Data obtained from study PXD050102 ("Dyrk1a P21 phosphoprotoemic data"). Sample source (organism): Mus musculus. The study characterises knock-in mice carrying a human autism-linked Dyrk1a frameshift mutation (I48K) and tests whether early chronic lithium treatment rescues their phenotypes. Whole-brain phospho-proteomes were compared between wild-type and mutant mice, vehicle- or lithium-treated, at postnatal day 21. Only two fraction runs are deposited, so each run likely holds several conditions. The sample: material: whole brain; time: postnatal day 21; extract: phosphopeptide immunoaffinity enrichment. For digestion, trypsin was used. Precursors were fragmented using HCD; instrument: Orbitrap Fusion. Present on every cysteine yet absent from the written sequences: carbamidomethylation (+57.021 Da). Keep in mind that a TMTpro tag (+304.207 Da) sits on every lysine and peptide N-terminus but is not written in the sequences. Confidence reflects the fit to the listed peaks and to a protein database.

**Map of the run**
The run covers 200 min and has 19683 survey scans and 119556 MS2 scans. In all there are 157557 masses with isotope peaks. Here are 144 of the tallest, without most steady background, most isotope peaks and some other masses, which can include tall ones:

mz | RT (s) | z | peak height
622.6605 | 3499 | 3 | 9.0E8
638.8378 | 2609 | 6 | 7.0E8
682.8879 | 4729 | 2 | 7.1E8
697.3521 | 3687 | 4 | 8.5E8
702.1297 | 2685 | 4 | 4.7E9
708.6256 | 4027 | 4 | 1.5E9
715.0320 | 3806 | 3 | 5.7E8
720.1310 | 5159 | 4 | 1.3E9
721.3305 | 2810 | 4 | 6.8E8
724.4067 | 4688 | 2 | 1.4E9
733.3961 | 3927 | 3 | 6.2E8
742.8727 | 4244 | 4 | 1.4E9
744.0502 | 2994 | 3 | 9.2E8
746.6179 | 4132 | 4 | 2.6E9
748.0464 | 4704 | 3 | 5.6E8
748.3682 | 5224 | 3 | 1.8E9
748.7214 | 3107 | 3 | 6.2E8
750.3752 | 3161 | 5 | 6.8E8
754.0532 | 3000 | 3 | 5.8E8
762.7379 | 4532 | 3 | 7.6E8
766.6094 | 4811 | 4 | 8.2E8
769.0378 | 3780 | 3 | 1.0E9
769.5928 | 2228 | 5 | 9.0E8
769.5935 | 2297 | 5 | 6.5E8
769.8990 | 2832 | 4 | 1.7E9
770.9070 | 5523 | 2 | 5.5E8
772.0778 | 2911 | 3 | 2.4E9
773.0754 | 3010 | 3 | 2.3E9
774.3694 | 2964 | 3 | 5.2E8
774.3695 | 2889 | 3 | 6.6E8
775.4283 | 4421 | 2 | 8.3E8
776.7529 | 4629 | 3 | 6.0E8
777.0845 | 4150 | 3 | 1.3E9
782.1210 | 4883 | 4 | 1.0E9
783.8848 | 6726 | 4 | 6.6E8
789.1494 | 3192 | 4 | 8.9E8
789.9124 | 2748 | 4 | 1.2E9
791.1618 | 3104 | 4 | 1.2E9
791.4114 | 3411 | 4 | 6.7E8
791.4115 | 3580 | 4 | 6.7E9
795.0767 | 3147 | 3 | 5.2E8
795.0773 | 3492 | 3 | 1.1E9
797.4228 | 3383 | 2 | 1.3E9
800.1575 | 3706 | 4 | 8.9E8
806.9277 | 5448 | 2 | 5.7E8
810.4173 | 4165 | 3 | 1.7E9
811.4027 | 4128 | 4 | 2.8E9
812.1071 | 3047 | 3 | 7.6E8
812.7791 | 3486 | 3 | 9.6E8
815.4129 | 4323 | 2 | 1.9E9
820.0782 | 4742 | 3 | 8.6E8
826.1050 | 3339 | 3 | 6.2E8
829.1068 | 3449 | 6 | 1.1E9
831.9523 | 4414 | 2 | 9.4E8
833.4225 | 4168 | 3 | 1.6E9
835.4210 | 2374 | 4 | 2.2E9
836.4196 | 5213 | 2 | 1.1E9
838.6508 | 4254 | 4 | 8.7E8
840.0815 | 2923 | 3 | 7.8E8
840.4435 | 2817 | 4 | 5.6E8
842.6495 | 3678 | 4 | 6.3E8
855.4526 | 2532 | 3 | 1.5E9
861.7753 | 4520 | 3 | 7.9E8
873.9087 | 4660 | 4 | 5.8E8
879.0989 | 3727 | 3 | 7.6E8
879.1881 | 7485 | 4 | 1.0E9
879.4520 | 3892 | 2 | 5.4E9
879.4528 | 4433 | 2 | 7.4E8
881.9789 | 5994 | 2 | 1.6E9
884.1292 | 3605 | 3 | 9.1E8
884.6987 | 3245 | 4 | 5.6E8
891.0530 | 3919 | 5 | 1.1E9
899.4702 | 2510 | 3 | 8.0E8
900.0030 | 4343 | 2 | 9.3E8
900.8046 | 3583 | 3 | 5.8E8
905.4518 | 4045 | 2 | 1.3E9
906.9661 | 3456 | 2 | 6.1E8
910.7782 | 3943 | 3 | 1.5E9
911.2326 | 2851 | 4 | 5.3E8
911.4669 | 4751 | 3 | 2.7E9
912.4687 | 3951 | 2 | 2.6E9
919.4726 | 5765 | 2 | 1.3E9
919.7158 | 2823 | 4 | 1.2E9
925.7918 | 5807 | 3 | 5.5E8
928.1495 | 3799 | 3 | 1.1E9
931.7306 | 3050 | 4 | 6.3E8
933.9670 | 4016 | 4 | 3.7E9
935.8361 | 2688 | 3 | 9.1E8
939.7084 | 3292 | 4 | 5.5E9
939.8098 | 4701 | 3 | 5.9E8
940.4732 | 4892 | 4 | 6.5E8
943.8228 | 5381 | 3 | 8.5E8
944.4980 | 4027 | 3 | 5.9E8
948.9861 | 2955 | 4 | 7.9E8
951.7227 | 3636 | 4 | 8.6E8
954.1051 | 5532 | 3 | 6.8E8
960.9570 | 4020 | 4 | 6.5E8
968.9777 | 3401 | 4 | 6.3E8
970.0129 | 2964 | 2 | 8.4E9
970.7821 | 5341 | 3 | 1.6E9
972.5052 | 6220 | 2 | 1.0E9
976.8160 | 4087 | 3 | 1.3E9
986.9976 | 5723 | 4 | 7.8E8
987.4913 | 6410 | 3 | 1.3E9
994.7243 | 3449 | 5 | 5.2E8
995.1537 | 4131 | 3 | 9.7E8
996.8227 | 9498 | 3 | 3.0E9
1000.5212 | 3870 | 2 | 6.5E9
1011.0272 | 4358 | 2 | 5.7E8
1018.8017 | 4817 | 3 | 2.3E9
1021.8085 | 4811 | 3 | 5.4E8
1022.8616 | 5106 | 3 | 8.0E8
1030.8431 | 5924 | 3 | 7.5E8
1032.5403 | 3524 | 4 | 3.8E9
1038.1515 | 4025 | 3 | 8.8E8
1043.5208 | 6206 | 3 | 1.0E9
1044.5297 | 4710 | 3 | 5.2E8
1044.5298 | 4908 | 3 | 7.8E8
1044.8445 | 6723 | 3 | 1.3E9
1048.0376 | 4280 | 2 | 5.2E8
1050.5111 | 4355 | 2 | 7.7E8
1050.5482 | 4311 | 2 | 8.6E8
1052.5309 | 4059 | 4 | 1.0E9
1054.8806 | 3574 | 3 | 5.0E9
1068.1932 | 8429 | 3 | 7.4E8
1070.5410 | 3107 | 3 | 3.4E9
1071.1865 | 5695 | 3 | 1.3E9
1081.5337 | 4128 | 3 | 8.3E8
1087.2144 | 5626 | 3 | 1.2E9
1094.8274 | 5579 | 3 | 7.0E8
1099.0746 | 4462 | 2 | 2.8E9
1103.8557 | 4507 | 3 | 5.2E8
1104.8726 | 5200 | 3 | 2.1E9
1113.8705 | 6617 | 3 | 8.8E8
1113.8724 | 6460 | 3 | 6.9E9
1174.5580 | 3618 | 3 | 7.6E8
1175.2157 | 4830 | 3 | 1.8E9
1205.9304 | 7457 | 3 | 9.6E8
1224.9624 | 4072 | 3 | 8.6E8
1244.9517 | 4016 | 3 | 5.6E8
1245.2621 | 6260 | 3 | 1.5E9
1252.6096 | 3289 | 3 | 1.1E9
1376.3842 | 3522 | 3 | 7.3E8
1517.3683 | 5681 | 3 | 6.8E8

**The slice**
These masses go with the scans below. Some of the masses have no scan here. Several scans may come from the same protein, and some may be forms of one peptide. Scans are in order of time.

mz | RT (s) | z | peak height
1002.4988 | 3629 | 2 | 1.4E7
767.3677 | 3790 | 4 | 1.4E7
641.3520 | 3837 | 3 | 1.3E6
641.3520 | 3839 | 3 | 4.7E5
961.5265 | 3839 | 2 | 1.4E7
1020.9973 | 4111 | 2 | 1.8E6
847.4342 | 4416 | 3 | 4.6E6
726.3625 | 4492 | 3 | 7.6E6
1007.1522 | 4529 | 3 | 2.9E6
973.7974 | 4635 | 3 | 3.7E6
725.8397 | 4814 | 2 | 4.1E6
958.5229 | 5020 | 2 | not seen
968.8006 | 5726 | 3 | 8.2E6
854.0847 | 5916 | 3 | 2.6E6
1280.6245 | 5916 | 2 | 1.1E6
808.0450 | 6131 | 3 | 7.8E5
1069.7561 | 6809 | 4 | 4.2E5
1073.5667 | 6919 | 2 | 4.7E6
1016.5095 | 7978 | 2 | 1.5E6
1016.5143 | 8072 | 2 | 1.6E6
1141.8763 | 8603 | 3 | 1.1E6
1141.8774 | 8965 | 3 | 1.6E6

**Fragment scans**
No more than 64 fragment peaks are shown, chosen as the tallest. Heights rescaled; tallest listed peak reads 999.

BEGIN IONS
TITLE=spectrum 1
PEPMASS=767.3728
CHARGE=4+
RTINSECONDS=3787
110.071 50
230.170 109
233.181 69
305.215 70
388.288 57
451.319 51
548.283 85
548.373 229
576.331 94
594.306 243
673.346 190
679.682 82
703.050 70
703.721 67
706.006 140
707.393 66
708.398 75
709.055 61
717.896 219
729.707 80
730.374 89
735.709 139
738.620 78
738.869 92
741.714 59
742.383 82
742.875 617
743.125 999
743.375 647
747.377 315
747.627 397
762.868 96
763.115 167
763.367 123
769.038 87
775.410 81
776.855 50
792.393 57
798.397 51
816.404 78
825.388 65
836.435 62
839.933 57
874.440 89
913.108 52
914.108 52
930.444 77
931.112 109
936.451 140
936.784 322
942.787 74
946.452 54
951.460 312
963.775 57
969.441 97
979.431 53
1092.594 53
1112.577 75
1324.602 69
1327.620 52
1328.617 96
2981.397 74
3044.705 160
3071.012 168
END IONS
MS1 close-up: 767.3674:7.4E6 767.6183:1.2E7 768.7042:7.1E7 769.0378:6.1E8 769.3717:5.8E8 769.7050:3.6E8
First choice: SSDLEDNRS[Phospho]EDSVRPWTCPK
How sure: 0.98
Protein: Signal-induced proliferation-associated 1-like protein 1 (Sipa1l1, Q8C0T5)
Matched peaks: cleaved tag = 305.22; y1 = 451.32; y2 = 548.37; b3 = 594.31; y14^3 = 706.01; b4 = 707.39; y3 = 708.40; y9^2 = 717.90; precursor-H3PO4^4 = 742.88; precursor-H3PO4^4 M+1 = 743.13; precursor-H3PO4^4 M+2 = 743.38; precursor-H2O^4 = 762.87; precursor-NH3^4 = 763.12; precursor-NH3^4 M+1 = 763.37; y10^2 = 775.41; b5 = 836.44; y11^2 = 839.93; y12-H3PO4^2 = 874.44; b6 = 951.46; b14-NH3^2 = 979.43; y6 = 1092.59

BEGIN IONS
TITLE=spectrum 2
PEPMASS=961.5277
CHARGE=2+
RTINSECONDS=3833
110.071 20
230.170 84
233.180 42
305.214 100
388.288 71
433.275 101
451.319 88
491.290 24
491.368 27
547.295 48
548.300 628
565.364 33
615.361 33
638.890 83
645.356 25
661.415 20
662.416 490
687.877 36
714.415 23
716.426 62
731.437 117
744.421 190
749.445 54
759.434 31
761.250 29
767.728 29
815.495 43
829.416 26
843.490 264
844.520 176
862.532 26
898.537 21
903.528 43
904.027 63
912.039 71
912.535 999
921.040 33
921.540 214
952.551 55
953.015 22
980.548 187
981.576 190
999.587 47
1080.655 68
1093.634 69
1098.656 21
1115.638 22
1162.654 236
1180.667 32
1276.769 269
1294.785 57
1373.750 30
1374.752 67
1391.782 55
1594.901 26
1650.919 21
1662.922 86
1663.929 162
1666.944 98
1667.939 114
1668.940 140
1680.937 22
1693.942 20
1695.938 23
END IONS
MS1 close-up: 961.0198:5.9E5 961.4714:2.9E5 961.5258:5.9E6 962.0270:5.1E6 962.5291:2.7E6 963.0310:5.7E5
First choice: QDPVVHLS[Phospho]PNK
How sure: 0.99
Protein: Signal-induced proliferation-associated 1-like protein 1 (Sipa1l1, Q8C0T5)
Matched peaks: H immonium = 110.07; cleaved tag = 305.21; b1 = 433.28; y1 = 451.32; y6-H3PO4^2 = 491.29; b2 = 548.30; y2 = 565.36; y9-H3PO4^2 = 638.89; b3 = 645.36; y3 = 662.42; y9^2 = 687.88; a4 = 716.43; y4-H3PO4 = 731.44; b4 = 744.42; a5 = 815.50; y4 = 829.42; b5 = 843.49; y5-H3PO4 = 844.52; precursor-H3PO4^2 = 912.54; a6 = 952.55; precursor-NH3^2 = 953.02; b6 = 980.55; y6-H3PO4 = 981.58; y7-H3PO4 = 1080.66; b7 = 1093.63; b8-H3PO4 = 1162.65; y9-H3PO4 = 1276.77; b10-H3PO4 = 1373.75; y9 = 1374.75

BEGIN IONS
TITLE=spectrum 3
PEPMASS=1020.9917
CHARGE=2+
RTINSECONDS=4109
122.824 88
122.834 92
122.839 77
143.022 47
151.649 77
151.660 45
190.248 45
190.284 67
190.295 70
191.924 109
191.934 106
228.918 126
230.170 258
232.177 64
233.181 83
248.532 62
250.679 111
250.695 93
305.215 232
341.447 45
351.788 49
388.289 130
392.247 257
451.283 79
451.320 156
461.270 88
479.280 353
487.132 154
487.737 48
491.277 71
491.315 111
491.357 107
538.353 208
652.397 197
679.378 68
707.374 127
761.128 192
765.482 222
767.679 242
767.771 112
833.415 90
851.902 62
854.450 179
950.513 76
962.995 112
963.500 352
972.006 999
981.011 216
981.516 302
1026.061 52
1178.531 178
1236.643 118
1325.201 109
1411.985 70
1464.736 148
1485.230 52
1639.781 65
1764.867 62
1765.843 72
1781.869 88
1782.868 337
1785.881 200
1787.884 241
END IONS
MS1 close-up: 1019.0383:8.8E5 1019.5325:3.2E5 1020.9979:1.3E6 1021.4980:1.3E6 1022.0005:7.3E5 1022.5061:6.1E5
First choice: SSPMGS[Phospho]TEDLNSK
How sure: 0.80
Lower-ranked matches: SSPMGST[Phospho]EDLNSK, 0.20
The peaks do not settle the modification site.
Protein: Signal-induced proliferation-associated 1-like protein 1 (Sipa1l1, Q8C0T5)
Matched peaks (best match): cleaved tag = 305.22; b1 = 392.25; a2 = 451.28; y1 = 451.32; b2-H2O = 461.27; b2 = 479.28; y2 = 538.35; y3 = 652.40; a4 = 679.38; b4 = 707.37; y4 = 765.48; b6-H3PO4 = 833.42; precursor-H3PO4^2 = 972.01; b9-H3PO4 = 1178.53; y9-H3PO4 = 1236.64; y11-H3PO4 = 1464.74

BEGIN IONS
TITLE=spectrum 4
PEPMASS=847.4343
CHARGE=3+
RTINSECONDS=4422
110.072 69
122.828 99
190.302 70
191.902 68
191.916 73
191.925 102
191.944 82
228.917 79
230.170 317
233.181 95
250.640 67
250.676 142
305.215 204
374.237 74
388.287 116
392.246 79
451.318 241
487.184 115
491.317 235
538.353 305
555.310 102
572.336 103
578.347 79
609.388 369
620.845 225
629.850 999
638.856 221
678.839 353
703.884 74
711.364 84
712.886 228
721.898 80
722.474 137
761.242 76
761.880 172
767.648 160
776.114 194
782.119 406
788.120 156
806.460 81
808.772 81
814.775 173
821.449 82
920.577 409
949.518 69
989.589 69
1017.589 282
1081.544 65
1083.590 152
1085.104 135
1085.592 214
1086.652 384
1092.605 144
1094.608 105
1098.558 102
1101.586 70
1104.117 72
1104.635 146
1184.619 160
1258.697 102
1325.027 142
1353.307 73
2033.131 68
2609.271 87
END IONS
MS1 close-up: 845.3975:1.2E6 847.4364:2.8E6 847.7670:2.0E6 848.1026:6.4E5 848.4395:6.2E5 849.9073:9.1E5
First choice: SYS[Phospho]SKDPS[Phospho]PTLASK
How sure: 0.55
Lower-ranked matches: SYSS[Phospho]KDPS[Phospho]PTLASK, 0.45
The peaks do not settle the modification site.
Protein: Signal-induced proliferation-associated 1-like protein 1 (Sipa1l1, Q8C0T5)
Matched peaks (best match): cleaved tag = 305.22; b1 = 392.25; y1 = 451.32; y2 = 538.35; b2 = 555.31; b5-H3PO4^2 = 572.34; y3 = 609.39; b6-H3PO4^2 = 629.85; b6^2 = 678.84; b4-H3PO4 = 711.36; y4 = 722.47; b8-H3PO4^2 = 761.88; precursor-H3PO4^3 = 814.78; y6 = 920.58; y7-H3PO4 = 989.59; y8-H3PO4 = 1086.65; y8 = 1184.62; b6-H3PO4 = 1258.70

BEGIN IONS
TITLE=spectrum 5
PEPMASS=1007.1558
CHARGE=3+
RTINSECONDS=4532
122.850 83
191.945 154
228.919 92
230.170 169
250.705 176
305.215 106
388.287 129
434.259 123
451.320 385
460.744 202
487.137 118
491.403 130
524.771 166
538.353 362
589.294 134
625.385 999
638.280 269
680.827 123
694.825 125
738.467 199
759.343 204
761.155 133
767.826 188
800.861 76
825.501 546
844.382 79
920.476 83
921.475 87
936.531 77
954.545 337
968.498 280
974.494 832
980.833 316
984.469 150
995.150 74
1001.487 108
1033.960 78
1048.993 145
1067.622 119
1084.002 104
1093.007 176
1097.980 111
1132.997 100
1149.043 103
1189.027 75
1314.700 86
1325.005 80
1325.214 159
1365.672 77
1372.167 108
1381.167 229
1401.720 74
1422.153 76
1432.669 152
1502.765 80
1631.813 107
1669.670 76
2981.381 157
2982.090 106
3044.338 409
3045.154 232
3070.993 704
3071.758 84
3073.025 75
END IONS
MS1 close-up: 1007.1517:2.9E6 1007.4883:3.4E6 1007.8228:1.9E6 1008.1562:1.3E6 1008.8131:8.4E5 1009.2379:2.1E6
First choice: ES[Phospho]SRSSQEIETSSCLESLSSK
How sure: 0.45
Lower-ranked matches: ESS[Phospho]RSSQEIETSSCLESLSSK, 0.25; ESSRSS[Phospho]QEIETSSCLESLSSK, 0.20; ESSRS[Phospho]SQEIETSSCLESLSSK, 0.10
The peaks do not settle the modification site.
Protein: Signal-induced proliferation-associated 1-like protein 1 (Sipa1l1, Q8C0T5)
Matched peaks (best match): cleaved tag = 305.22; b1 = 434.26; y1 = 451.32; b6-H3PO4^2 = 460.74; b7-H3PO4^2 = 524.77; y2 = 538.35; b8-H3PO4^2 = 589.29; y3 = 625.39; b8^2 = 638.28; b9^2 = 694.83; y4 = 738.47; b10^2 = 759.34; b11-H2O^2 = 800.86; y5 = 825.50; b4 = 844.38; b6-H3PO4 = 920.48; b6-H3PO4 M+1 = 921.48; y6-H2O = 936.53; y6 = 954.55; precursor-H3PO4^3 = 974.49; b15-H3PO4^2 = 984.47; b16-H3PO4^2 = 1048.99; y7 = 1067.62; b16^2 = 1097.98; b18-H3PO4^2 = 1149.04; b18-H2O^2 = 1189.03; y9 = 1314.70; y10 = 1401.72; y11 = 1502.77; y12 = 1631.81

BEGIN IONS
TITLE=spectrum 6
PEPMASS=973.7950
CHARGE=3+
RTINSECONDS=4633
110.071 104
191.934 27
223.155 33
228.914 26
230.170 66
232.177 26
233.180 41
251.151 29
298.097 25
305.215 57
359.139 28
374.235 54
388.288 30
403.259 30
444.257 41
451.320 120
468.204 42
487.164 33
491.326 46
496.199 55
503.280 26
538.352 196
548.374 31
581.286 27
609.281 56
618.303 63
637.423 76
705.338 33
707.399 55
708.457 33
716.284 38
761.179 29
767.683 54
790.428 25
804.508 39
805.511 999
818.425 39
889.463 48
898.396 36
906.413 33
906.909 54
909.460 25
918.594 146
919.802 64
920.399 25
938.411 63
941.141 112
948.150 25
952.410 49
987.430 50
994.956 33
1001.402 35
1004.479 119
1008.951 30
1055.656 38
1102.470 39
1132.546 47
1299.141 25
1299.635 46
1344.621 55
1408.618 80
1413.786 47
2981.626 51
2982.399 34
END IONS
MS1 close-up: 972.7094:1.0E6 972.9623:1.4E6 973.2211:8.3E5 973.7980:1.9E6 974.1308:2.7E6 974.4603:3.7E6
First choice: S[Phospho]EDSLADQM[Oxidation]EPTCHLPAVSK
How sure: 0.99
Protein: Signal-induced proliferation-associated 1-like protein 1 (Sipa1l1, Q8C0T5)
Matched peaks: H immonium = 110.07; internal HL-CO = 223.16; internal HL = 251.15; internal CH = 298.10; cleaved tag = 305.22; internal PTC = 359.14; y5^2 = 403.26; y1 = 451.32; internal PTCH = 496.20; b2-H3PO4 = 503.28; y2 = 538.35; internal PTCHL = 609.28; b3-H3PO4 = 618.30; y3 = 637.42; b4-H3PO4 = 705.34; y10^2 = 707.40; y4 = 708.46; b3 = 716.28; y5 = 805.51; b5-H3PO4 = 818.43; b6-H3PO4 = 889.46; b5-H2O = 898.40; y13^2 = 909.46; y6 = 918.59; precursor-H3PO4^3 = 941.14; b14-H3PO4^2 = 952.41; b6 = 987.43; b14^2 = 1001.40; b7-H3PO4 = 1004.48; b15-H3PO4^2 = 1008.95; y7 = 1055.66; b7 = 1102.47; b8-H3PO4 = 1132.55; b10-H3PO4 = 1408.62; y10 = 1413.79

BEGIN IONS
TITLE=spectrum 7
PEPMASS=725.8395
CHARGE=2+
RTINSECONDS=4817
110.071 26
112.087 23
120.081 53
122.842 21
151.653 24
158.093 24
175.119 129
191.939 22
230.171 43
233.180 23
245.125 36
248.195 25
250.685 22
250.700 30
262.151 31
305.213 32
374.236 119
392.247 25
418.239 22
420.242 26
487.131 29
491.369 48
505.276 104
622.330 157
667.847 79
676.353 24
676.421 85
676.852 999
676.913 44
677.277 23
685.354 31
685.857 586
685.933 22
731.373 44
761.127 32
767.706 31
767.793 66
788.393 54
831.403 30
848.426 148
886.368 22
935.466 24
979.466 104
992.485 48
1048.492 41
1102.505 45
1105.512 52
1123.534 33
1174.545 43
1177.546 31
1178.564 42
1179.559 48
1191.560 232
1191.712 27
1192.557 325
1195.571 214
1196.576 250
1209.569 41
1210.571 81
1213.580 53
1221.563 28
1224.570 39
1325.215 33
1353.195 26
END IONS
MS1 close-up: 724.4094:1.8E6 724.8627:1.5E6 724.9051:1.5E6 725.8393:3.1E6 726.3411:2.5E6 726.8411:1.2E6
First choice: S[Phospho]MPEGFGVSR
How sure: 0.99
Protein: Signal-induced proliferation-associated 1-like protein 1 (Sipa1l1, Q8C0T5)
Matched peaks: R-NH3 immonium = 112.09; F immonium = 120.08; y1-NH3 = 158.09; y1 = 175.12; y2-NH3 = 245.13; y2 = 262.15; cleaved tag = 305.21; y4 = 418.24; b2-H3PO4 = 505.28; y6 = 622.33; precursor-H3PO4^2 = 676.85; b4-H3PO4 = 731.37; b5-H3PO4 = 788.39; y8-NH3 = 831.40; y8 = 848.43; b5 = 886.37; b6-H3PO4 = 935.47; y9 = 979.47; b7-H3PO4 = 992.49

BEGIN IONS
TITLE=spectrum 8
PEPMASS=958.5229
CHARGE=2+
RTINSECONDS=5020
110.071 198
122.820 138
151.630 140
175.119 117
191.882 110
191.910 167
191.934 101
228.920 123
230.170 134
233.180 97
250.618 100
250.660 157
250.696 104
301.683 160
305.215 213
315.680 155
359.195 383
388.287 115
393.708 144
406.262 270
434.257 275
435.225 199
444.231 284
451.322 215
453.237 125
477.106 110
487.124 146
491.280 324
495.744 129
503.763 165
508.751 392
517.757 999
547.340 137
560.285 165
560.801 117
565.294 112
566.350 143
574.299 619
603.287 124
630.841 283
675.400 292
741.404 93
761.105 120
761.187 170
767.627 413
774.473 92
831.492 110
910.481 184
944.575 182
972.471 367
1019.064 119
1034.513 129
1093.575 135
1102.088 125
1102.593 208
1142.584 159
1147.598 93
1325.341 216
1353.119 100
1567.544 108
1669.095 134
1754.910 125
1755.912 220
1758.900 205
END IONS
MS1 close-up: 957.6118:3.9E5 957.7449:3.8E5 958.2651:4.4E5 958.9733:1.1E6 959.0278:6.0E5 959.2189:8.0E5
First choice: ELQVGIPVTDEAGQR
How sure: 0.99
Protein: Sideroflexin-3 (Sfxn3, Q91V61)
Matched peaks: y1 = 175.12; cleaved tag = 305.22; a1 = 406.26; b1 = 434.26; b2 = 547.34; y5 = 560.29; b3 = 675.40; b4 = 774.47; b5 = 831.49; b6 = 944.58; y9 = 972.47; y11 = 1142.58

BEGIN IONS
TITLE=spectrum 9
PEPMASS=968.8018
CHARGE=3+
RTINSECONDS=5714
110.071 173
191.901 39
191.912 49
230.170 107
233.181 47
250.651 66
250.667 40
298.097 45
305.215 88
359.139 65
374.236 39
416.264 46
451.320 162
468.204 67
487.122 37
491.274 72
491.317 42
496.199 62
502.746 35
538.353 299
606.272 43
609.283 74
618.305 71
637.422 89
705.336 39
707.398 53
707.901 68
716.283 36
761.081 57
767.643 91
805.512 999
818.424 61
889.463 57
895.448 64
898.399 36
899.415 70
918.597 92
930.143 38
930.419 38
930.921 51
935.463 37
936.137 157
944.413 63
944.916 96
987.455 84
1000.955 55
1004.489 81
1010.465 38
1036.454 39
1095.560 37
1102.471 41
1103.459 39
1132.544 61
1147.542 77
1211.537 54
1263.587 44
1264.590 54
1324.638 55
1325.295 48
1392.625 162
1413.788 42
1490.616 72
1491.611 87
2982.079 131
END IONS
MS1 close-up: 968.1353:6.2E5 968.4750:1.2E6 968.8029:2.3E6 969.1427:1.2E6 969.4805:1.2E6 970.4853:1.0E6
First choice: S[Phospho]EDSLADQMEPTCHLPAVSK via the M+1 peak
How sure: 0.99
Protein: Signal-induced proliferation-associated 1-like protein 1 (Sipa1l1, Q8C0T5)
Matched peaks: H immonium = 110.07; internal CH = 298.10; cleaved tag = 305.22; internal PTC = 359.14; y1 = 451.32; internal PTCH = 496.20; y2 = 538.35; internal PTCHL = 609.28; b3-H3PO4 = 618.31; y3 = 637.42; b4-H3PO4 = 705.34; y10^2 = 707.40; y10^2 M+1 = 707.90; b3 = 716.28; y5 = 805.51; b5-H3PO4 = 818.42; b6-H3PO4 = 889.46; y6 = 918.60; b14-H3PO4^2 = 944.41; b14-H3PO4^2 M+1 = 944.92; b15-H3PO4^2 = 1000.96; b7-H3PO4 = 1004.49; b7 = 1102.47; b8-H3PO4 = 1132.54; b9-H3PO4 = 1263.59; b9-H3PO4 M+1 = 1264.59; b10-H3PO4 = 1392.63; y10 = 1413.79; b10 = 1490.62; b10 M+1 = 1491.61

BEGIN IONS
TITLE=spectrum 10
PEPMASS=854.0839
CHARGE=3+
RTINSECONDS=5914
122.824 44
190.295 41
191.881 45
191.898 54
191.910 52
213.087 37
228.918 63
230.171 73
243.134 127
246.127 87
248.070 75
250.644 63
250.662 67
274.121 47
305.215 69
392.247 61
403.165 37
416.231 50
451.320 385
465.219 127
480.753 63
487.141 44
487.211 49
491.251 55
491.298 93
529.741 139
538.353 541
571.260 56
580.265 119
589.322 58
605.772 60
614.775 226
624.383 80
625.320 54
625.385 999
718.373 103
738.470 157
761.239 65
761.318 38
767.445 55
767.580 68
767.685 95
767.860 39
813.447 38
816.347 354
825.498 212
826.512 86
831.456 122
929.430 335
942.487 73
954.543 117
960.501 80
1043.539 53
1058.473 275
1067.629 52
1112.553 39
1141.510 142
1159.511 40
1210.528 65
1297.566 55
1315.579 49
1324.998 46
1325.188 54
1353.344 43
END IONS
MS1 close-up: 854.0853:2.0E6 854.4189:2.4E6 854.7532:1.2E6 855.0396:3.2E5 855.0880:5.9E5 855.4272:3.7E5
First choice: SS[Phospho]QEIETSSCLESLSSK
How sure: 0.95
Protein: Signal-induced proliferation-associated 1-like protein 1 (Sipa1l1, Q8C0T5)
Matched peaks: internal EI = 243.13; internal CL-CO = 246.13; internal SC = 248.07; internal CL = 274.12; cleaved tag = 305.22; b1 = 392.25; internal CLE = 403.17; y1 = 451.32; y2 = 538.35; b3-H3PO4 = 589.32; y14^3 = 625.32; y3 = 625.39; b4-H3PO4 = 718.37; y4 = 738.47; b4 = 816.35; y5 = 825.50; b5-H3PO4 = 831.46; b5 = 929.43; y6 = 954.54; b6-H3PO4 = 960.50; b6 = 1058.47; y7 = 1067.63; b7-H2O = 1141.51; b7 = 1159.51; b9-H2O = 1315.58

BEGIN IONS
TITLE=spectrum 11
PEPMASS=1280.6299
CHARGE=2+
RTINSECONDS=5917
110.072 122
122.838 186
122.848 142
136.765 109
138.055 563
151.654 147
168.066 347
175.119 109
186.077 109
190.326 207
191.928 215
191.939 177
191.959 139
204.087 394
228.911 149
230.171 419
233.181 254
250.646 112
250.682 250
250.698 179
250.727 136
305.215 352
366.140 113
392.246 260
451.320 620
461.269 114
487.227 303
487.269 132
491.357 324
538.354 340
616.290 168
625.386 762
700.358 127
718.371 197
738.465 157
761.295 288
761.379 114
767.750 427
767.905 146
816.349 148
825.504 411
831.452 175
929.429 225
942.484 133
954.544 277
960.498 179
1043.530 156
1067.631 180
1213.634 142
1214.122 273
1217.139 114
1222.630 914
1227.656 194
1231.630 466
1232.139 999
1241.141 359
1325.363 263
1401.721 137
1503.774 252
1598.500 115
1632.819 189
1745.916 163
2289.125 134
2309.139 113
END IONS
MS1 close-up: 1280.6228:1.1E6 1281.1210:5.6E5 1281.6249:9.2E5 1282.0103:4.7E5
The same neutral mass as scan 10, at another charge and at about the same time. Recurring here: scan 10's b5, y1, y2, y3, y4, y5, y6 and y7.
First choice: SS[Phospho]QEIETSSCLESLSSK
How sure: 0.95
Protein: Signal-induced proliferation-associated 1-like protein 1 (Sipa1l1, Q8C0T5)
Matched peaks: cleaved tag = 305.22; b1 = 392.25; y1 = 451.32; b2-H3PO4 = 461.27; y2 = 538.35; y3 = 625.39; b4-H3PO4 = 718.37; y4 = 738.47; b4 = 816.35; y5 = 825.50; b5-H3PO4 = 831.45; b5 = 929.43; y6 = 954.54; b6-H3PO4 = 960.50; y7 = 1067.63; y8 = 1227.66; precursor-H3PO4^2 = 1231.63; precursor-H3PO4^2 M+1 = 1232.14; y10 = 1401.72

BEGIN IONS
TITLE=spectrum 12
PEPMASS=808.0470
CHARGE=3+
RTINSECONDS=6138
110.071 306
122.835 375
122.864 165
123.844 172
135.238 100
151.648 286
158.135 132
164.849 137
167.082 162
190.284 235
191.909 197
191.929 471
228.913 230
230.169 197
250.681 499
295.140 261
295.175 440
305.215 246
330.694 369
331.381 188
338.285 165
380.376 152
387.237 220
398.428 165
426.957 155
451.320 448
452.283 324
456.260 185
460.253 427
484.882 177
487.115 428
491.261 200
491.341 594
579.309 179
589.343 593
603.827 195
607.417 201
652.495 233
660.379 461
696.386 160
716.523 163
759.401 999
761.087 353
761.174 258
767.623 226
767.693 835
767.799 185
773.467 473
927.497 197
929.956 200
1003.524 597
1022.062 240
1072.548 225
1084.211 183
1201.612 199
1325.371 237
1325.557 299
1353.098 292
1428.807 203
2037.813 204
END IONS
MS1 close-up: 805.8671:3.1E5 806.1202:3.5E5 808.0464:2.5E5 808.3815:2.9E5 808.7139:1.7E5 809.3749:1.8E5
First choice: FHALSS[Phospho]PQS[Phospho]PFPTTPTSR
How sure: 0.75
Lower-ranked matches: FHALS[Phospho]SPQS[Phospho]PFPTTPTSR, 0.10
The peaks do not settle the modification site.
Protein: Signal-induced proliferation-associated 1-like protein 1 (Sipa1l1, Q8C0T5)
Matched peaks (best match): H immonium = 110.07; b2^2 = 295.18; cleaved tag = 305.22; b3^2 = 330.69; b4^2 = 387.24; b1 = 452.28; y4 = 460.25; b2 = 589.34; b3 = 660.38; y7 = 759.40; b4 = 773.47; y9 = 1003.52; y10-H3PO4 = 1072.55

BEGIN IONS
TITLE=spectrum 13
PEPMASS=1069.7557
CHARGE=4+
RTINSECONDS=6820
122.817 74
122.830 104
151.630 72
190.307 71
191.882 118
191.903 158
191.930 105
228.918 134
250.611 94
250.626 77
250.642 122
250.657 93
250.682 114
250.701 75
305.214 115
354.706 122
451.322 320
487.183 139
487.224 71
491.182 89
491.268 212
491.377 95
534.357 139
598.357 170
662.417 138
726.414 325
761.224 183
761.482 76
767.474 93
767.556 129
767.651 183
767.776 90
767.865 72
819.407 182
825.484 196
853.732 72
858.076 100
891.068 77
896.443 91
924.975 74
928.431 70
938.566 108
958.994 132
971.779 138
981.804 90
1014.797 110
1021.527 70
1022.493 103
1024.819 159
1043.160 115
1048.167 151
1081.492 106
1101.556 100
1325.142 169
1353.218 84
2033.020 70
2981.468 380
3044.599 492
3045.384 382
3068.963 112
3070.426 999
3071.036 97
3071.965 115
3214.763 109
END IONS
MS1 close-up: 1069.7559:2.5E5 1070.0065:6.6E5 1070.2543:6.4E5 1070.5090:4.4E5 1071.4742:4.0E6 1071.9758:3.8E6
First choice: ASFFAASDENHRPLS[Phospho]AAS[Phospho]NSDQLEEQALVQM[Oxidation]K
How sure: 0.40
Lower-ranked matches: ASFFAASDENHRPLS[Phospho]AASNS[Phospho]DQLEEQALVQM[Oxidation]K, 0.40; ASFFAASDENHRPLSAAS[Phospho]NS[Phospho]DQLEEQALVQM[Oxidation]K, 0.10
The peaks do not settle the modification site.
Protein: Signal-induced proliferation-associated 1-like protein 1 (Sipa1l1, Q8C0T5)
Matched peaks (best match): cleaved tag = 305.21; y1 = 451.32; y2-CH4SO = 534.36; y2 = 598.36; y3-CH4SO = 662.42; y3 = 726.41; y4-CH4SO = 761.48; b12^2 = 819.41; y4 = 825.48; y5 = 938.57; b15-H3PO4^2 = 958.99; b8 = 1101.56

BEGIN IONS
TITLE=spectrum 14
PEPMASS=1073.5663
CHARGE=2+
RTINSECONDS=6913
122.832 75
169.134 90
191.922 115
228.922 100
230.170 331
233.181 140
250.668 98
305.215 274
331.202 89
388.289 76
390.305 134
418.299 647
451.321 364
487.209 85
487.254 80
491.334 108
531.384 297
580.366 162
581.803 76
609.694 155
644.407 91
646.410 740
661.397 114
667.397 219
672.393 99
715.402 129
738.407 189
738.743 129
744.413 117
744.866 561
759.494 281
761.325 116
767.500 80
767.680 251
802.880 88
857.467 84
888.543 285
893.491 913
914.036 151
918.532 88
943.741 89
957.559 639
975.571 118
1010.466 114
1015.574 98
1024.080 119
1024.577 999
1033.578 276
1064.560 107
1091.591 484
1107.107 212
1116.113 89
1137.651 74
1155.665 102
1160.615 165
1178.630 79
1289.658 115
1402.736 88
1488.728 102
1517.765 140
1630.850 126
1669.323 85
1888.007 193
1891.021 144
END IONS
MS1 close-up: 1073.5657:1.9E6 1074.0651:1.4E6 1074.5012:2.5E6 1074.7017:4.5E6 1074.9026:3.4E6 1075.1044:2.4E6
First choice: LIDLESPT[Phospho]PESQ[Deamidated]K
How sure: 0.90
Protein: Signal-induced proliferation-associated 1-like protein 1 (Sipa1l1, Q8C0T5)
Matched peaks: cleaved tag = 305.22; a1 = 390.31; b1 = 418.30; y1 = 451.32; b2 = 531.38; y2 = 580.37; b3 = 646.41; y3 = 667.40; b4 = 759.49; b5 = 888.54; y5 = 893.49; b6-H2O = 957.56; b6 = 975.57; precursor-H3PO4^2 = 1024.58; precursor-H2O^2 = 1064.56; b8-H3PO4 = 1155.67; y8-H3PO4 = 1160.62; y9-H3PO4 = 1289.66; y10-H3PO4 = 1402.74; y11-H3PO4 = 1517.77; y12-H3PO4 = 1630.85

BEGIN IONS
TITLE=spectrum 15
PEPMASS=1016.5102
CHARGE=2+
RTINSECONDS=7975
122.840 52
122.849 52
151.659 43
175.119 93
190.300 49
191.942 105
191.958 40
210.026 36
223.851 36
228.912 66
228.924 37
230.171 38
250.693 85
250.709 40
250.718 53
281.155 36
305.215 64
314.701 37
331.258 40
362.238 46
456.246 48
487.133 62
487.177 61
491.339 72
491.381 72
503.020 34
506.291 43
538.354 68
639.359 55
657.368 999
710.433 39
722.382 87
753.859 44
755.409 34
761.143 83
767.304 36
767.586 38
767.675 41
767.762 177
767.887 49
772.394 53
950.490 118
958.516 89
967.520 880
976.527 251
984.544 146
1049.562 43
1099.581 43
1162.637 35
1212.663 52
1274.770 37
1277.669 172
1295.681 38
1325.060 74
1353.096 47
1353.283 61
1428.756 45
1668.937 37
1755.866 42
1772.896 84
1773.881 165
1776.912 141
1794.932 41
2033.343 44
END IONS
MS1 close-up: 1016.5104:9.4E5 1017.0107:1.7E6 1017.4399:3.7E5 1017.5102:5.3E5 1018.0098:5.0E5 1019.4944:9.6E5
First choice: GSGFS[Phospho]LDVIDGPISQR
How sure: 0.99
Protein: Signal-induced proliferation-associated 1-like protein 1 (Sipa1l1, Q8C0T5)
Matched peaks: y1 = 175.12; cleaved tag = 305.22; b1 = 362.24; b3 = 506.29; y6-H2O = 639.36; y6 = 657.37; b5-H3PO4 = 722.38; y7 = 772.39; b7-H3PO4 = 950.49; precursor-H3PO4^2 = 967.52; y9 = 984.54; b8-H3PO4 = 1049.56; y10 = 1099.58; b9-H3PO4 = 1162.64; y11 = 1212.66; b10-H3PO4 = 1277.67; y13-H3PO4 = 1428.76

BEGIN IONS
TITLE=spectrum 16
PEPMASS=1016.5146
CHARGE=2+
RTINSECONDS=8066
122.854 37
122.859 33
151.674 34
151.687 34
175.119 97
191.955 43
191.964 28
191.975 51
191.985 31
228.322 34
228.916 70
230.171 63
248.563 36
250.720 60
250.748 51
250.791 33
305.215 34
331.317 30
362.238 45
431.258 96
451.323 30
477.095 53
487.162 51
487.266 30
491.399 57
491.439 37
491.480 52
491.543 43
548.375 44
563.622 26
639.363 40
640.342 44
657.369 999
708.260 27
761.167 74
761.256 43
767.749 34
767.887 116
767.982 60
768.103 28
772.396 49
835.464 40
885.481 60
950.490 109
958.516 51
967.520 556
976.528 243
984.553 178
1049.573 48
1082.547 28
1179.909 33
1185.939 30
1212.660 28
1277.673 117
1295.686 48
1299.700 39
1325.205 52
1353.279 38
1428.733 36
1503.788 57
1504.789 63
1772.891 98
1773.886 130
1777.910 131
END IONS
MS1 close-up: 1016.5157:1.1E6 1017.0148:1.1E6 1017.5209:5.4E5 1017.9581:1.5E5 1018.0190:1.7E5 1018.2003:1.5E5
Same precursor as scan 15, but 2 min later. A modification may sit on another residue here, which would move the fragments between the two sites. Recurring here: scan 15's b1, y1, y6, y7, y9 and y11.
First choice: GS[Phospho]GFSLDVIDGPISQR
How sure: 0.95
Protein: Signal-induced proliferation-associated 1-like protein 1 (Sipa1l1, Q8C0T5)
Matched peaks: y1 = 175.12; cleaved tag = 305.22; b1 = 362.24; b2-H3PO4 = 431.26; y6-H2O = 639.36; y6-NH3 = 640.34; y6 = 657.37; y7 = 772.40; b6-H3PO4 = 835.46; y8 = 885.48; b7-H3PO4 = 950.49; precursor-H3PO4^2 = 967.52; y9 = 984.55; b8-H3PO4 = 1049.57; y10-NH3 = 1082.55; y11 = 1212.66; b10-H3PO4 = 1277.67; y12 = 1299.70; y13-H2O = 1428.73; y14 = 1503.79; y14 M+1 = 1504.79

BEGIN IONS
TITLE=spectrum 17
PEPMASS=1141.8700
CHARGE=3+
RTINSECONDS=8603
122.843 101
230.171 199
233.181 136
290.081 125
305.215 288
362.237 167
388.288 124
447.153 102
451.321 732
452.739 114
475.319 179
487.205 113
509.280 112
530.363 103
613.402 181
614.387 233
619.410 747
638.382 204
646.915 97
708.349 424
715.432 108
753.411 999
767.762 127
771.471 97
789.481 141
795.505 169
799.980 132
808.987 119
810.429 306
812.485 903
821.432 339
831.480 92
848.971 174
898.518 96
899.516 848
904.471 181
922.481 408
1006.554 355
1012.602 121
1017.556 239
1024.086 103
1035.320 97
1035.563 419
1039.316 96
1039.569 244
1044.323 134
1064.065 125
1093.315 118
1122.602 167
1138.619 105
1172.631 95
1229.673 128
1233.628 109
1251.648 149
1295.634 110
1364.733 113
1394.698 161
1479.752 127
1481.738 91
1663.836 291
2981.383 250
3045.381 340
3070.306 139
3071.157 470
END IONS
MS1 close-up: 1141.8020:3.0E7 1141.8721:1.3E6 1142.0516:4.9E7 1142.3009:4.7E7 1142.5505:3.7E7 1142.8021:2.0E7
First choice: SNSDITISELDVDS[Phospho]FDECISPTYK
How sure: 0.99
Protein: Signal-induced proliferation-associated 1-like protein 1 (Sipa1l1, Q8C0T5)
Matched peaks: cleaved tag = 305.22; y1 = 451.32; y2 = 614.39; b4 = 708.35; y3 = 715.43; y4 = 812.49; b5 = 821.43; y5 = 899.52; b6-H2O = 904.47; b6 = 922.48; y6 = 1012.60; b7-H2O = 1017.56; b7 = 1035.56; b8 = 1122.60; y7 = 1172.63; b9-H2O = 1233.63; b9 = 1251.65; b10 = 1364.73; b11 = 1479.75

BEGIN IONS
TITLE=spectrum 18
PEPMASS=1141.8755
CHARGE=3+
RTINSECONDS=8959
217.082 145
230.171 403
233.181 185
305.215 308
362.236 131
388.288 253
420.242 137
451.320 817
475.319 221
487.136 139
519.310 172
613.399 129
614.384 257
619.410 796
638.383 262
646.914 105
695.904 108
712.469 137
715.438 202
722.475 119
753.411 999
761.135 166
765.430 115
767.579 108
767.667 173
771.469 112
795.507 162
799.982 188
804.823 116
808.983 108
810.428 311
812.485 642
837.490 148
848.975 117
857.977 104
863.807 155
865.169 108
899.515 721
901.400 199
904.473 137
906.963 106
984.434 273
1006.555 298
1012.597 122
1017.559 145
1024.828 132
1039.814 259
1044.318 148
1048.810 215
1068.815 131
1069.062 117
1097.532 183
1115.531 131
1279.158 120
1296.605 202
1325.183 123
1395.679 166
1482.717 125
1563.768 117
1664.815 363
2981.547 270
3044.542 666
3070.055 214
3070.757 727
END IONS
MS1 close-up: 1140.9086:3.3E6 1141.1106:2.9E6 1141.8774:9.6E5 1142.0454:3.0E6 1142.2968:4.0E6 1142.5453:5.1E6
The same precursor as scan 17, but 6 min later. A modification may sit on another residue here, which would move the fragments between the two sites. Shared peaks include scan 17's y1, y2, y3, y4, y5 and y6.
First choice: SNS[Phospho]DITISELDVDSFDECISPTYK
How sure: 0.75
Lower-ranked matches: S[Phospho]NSDITISELDVDSFDECISPTYK, 0.15
The peaks do not settle the modification site.
Protein: Signal-induced proliferation-associated 1-like protein 1 (Sipa1l1, Q8C0T5)
Matched peaks (best match): cleaved tag = 305.22; y1 = 451.32; y2 = 614.38; y3 = 715.44; y4 = 812.49; y5 = 899.52; b5 = 901.40; b6-H3PO4 = 904.47; b6-H2O = 984.43; y6 = 1012.60; b7-H3PO4 = 1017.56; b7 = 1115.53; y10 = 1563.77

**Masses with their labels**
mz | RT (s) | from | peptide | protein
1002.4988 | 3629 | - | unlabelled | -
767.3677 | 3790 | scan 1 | SSDLEDNRS[Phospho]EDSVRPWTCPK | Sipa1l1
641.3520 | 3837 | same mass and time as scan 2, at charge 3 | QDPVVHLS[Phospho]PNK | Sipa1l1
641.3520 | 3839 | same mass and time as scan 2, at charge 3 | QDPVVHLS[Phospho]PNK | Sipa1l1
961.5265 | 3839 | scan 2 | QDPVVHLS[Phospho]PNK | Sipa1l1
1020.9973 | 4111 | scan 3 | SSPMGS[Phospho]TEDLNSK (site uncertain) | Sipa1l1
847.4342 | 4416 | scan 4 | SYS[Phospho]SKDPS[Phospho]PTLASK (site uncertain) | Sipa1l1
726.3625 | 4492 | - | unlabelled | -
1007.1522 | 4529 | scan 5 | ES[Phospho]SRSSQEIETSSCLESLSSK (site uncertain) | Sipa1l1
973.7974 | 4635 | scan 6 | S[Phospho]EDSLADQM[Oxidation]EPTCHLPAVSK | Sipa1l1
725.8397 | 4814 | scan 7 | S[Phospho]MPEGFGVSR | Sipa1l1
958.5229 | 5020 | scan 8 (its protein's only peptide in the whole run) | ELQVGIPVTDEAGQR | Sfxn3 (rests on one peptide)
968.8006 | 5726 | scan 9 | S[Phospho]EDSLADQMEPTCHLPAVSK via the M+1 peak | Sipa1l1
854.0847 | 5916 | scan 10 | SS[Phospho]QEIETSSCLESLSSK | Sipa1l1
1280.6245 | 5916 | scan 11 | SS[Phospho]QEIETSSCLESLSSK | Sipa1l1
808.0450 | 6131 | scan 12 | FHALSS[Phospho]PQS[Phospho]PFPTTPTSR (site uncertain) | Sipa1l1
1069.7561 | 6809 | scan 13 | ASFFAASDENHRPLS[Phospho]AAS[Phospho]NSDQLEEQALVQM[Oxidation]K (site uncertain) | Sipa1l1
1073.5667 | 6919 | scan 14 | LIDLESPT[Phospho]PESQ[Deamidated]K | Sipa1l1
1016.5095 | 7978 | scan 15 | GSGFS[Phospho]LDVIDGPISQR | Sipa1l1
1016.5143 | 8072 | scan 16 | GS[Phospho]GFSLDVIDGPISQR | Sipa1l1
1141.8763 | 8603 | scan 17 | SNSDITISELDVDS[Phospho]FDECISPTYK | Sipa1l1
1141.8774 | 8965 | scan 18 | SNS[Phospho]DITISELDVDSFDECISPTYK (site uncertain) | Sipa1l1

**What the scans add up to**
- Scans 1, 2, 3, 4, 5, 6, 7, 9, 10, 11, 12, 13, 14, 15, 16, 17 and 18: 13 peptides of Signal-induced proliferation-associated 1-like protein 1 (Sipa1l1, Q8C0T5). These scans cover residues 92-112, 174-197, 254-269, 310-329, 383-395, 1170-1179, 1207-1226, 1242-1252, 1523-1535, 1539-1556 and 1673-1718 of its 1782 residues.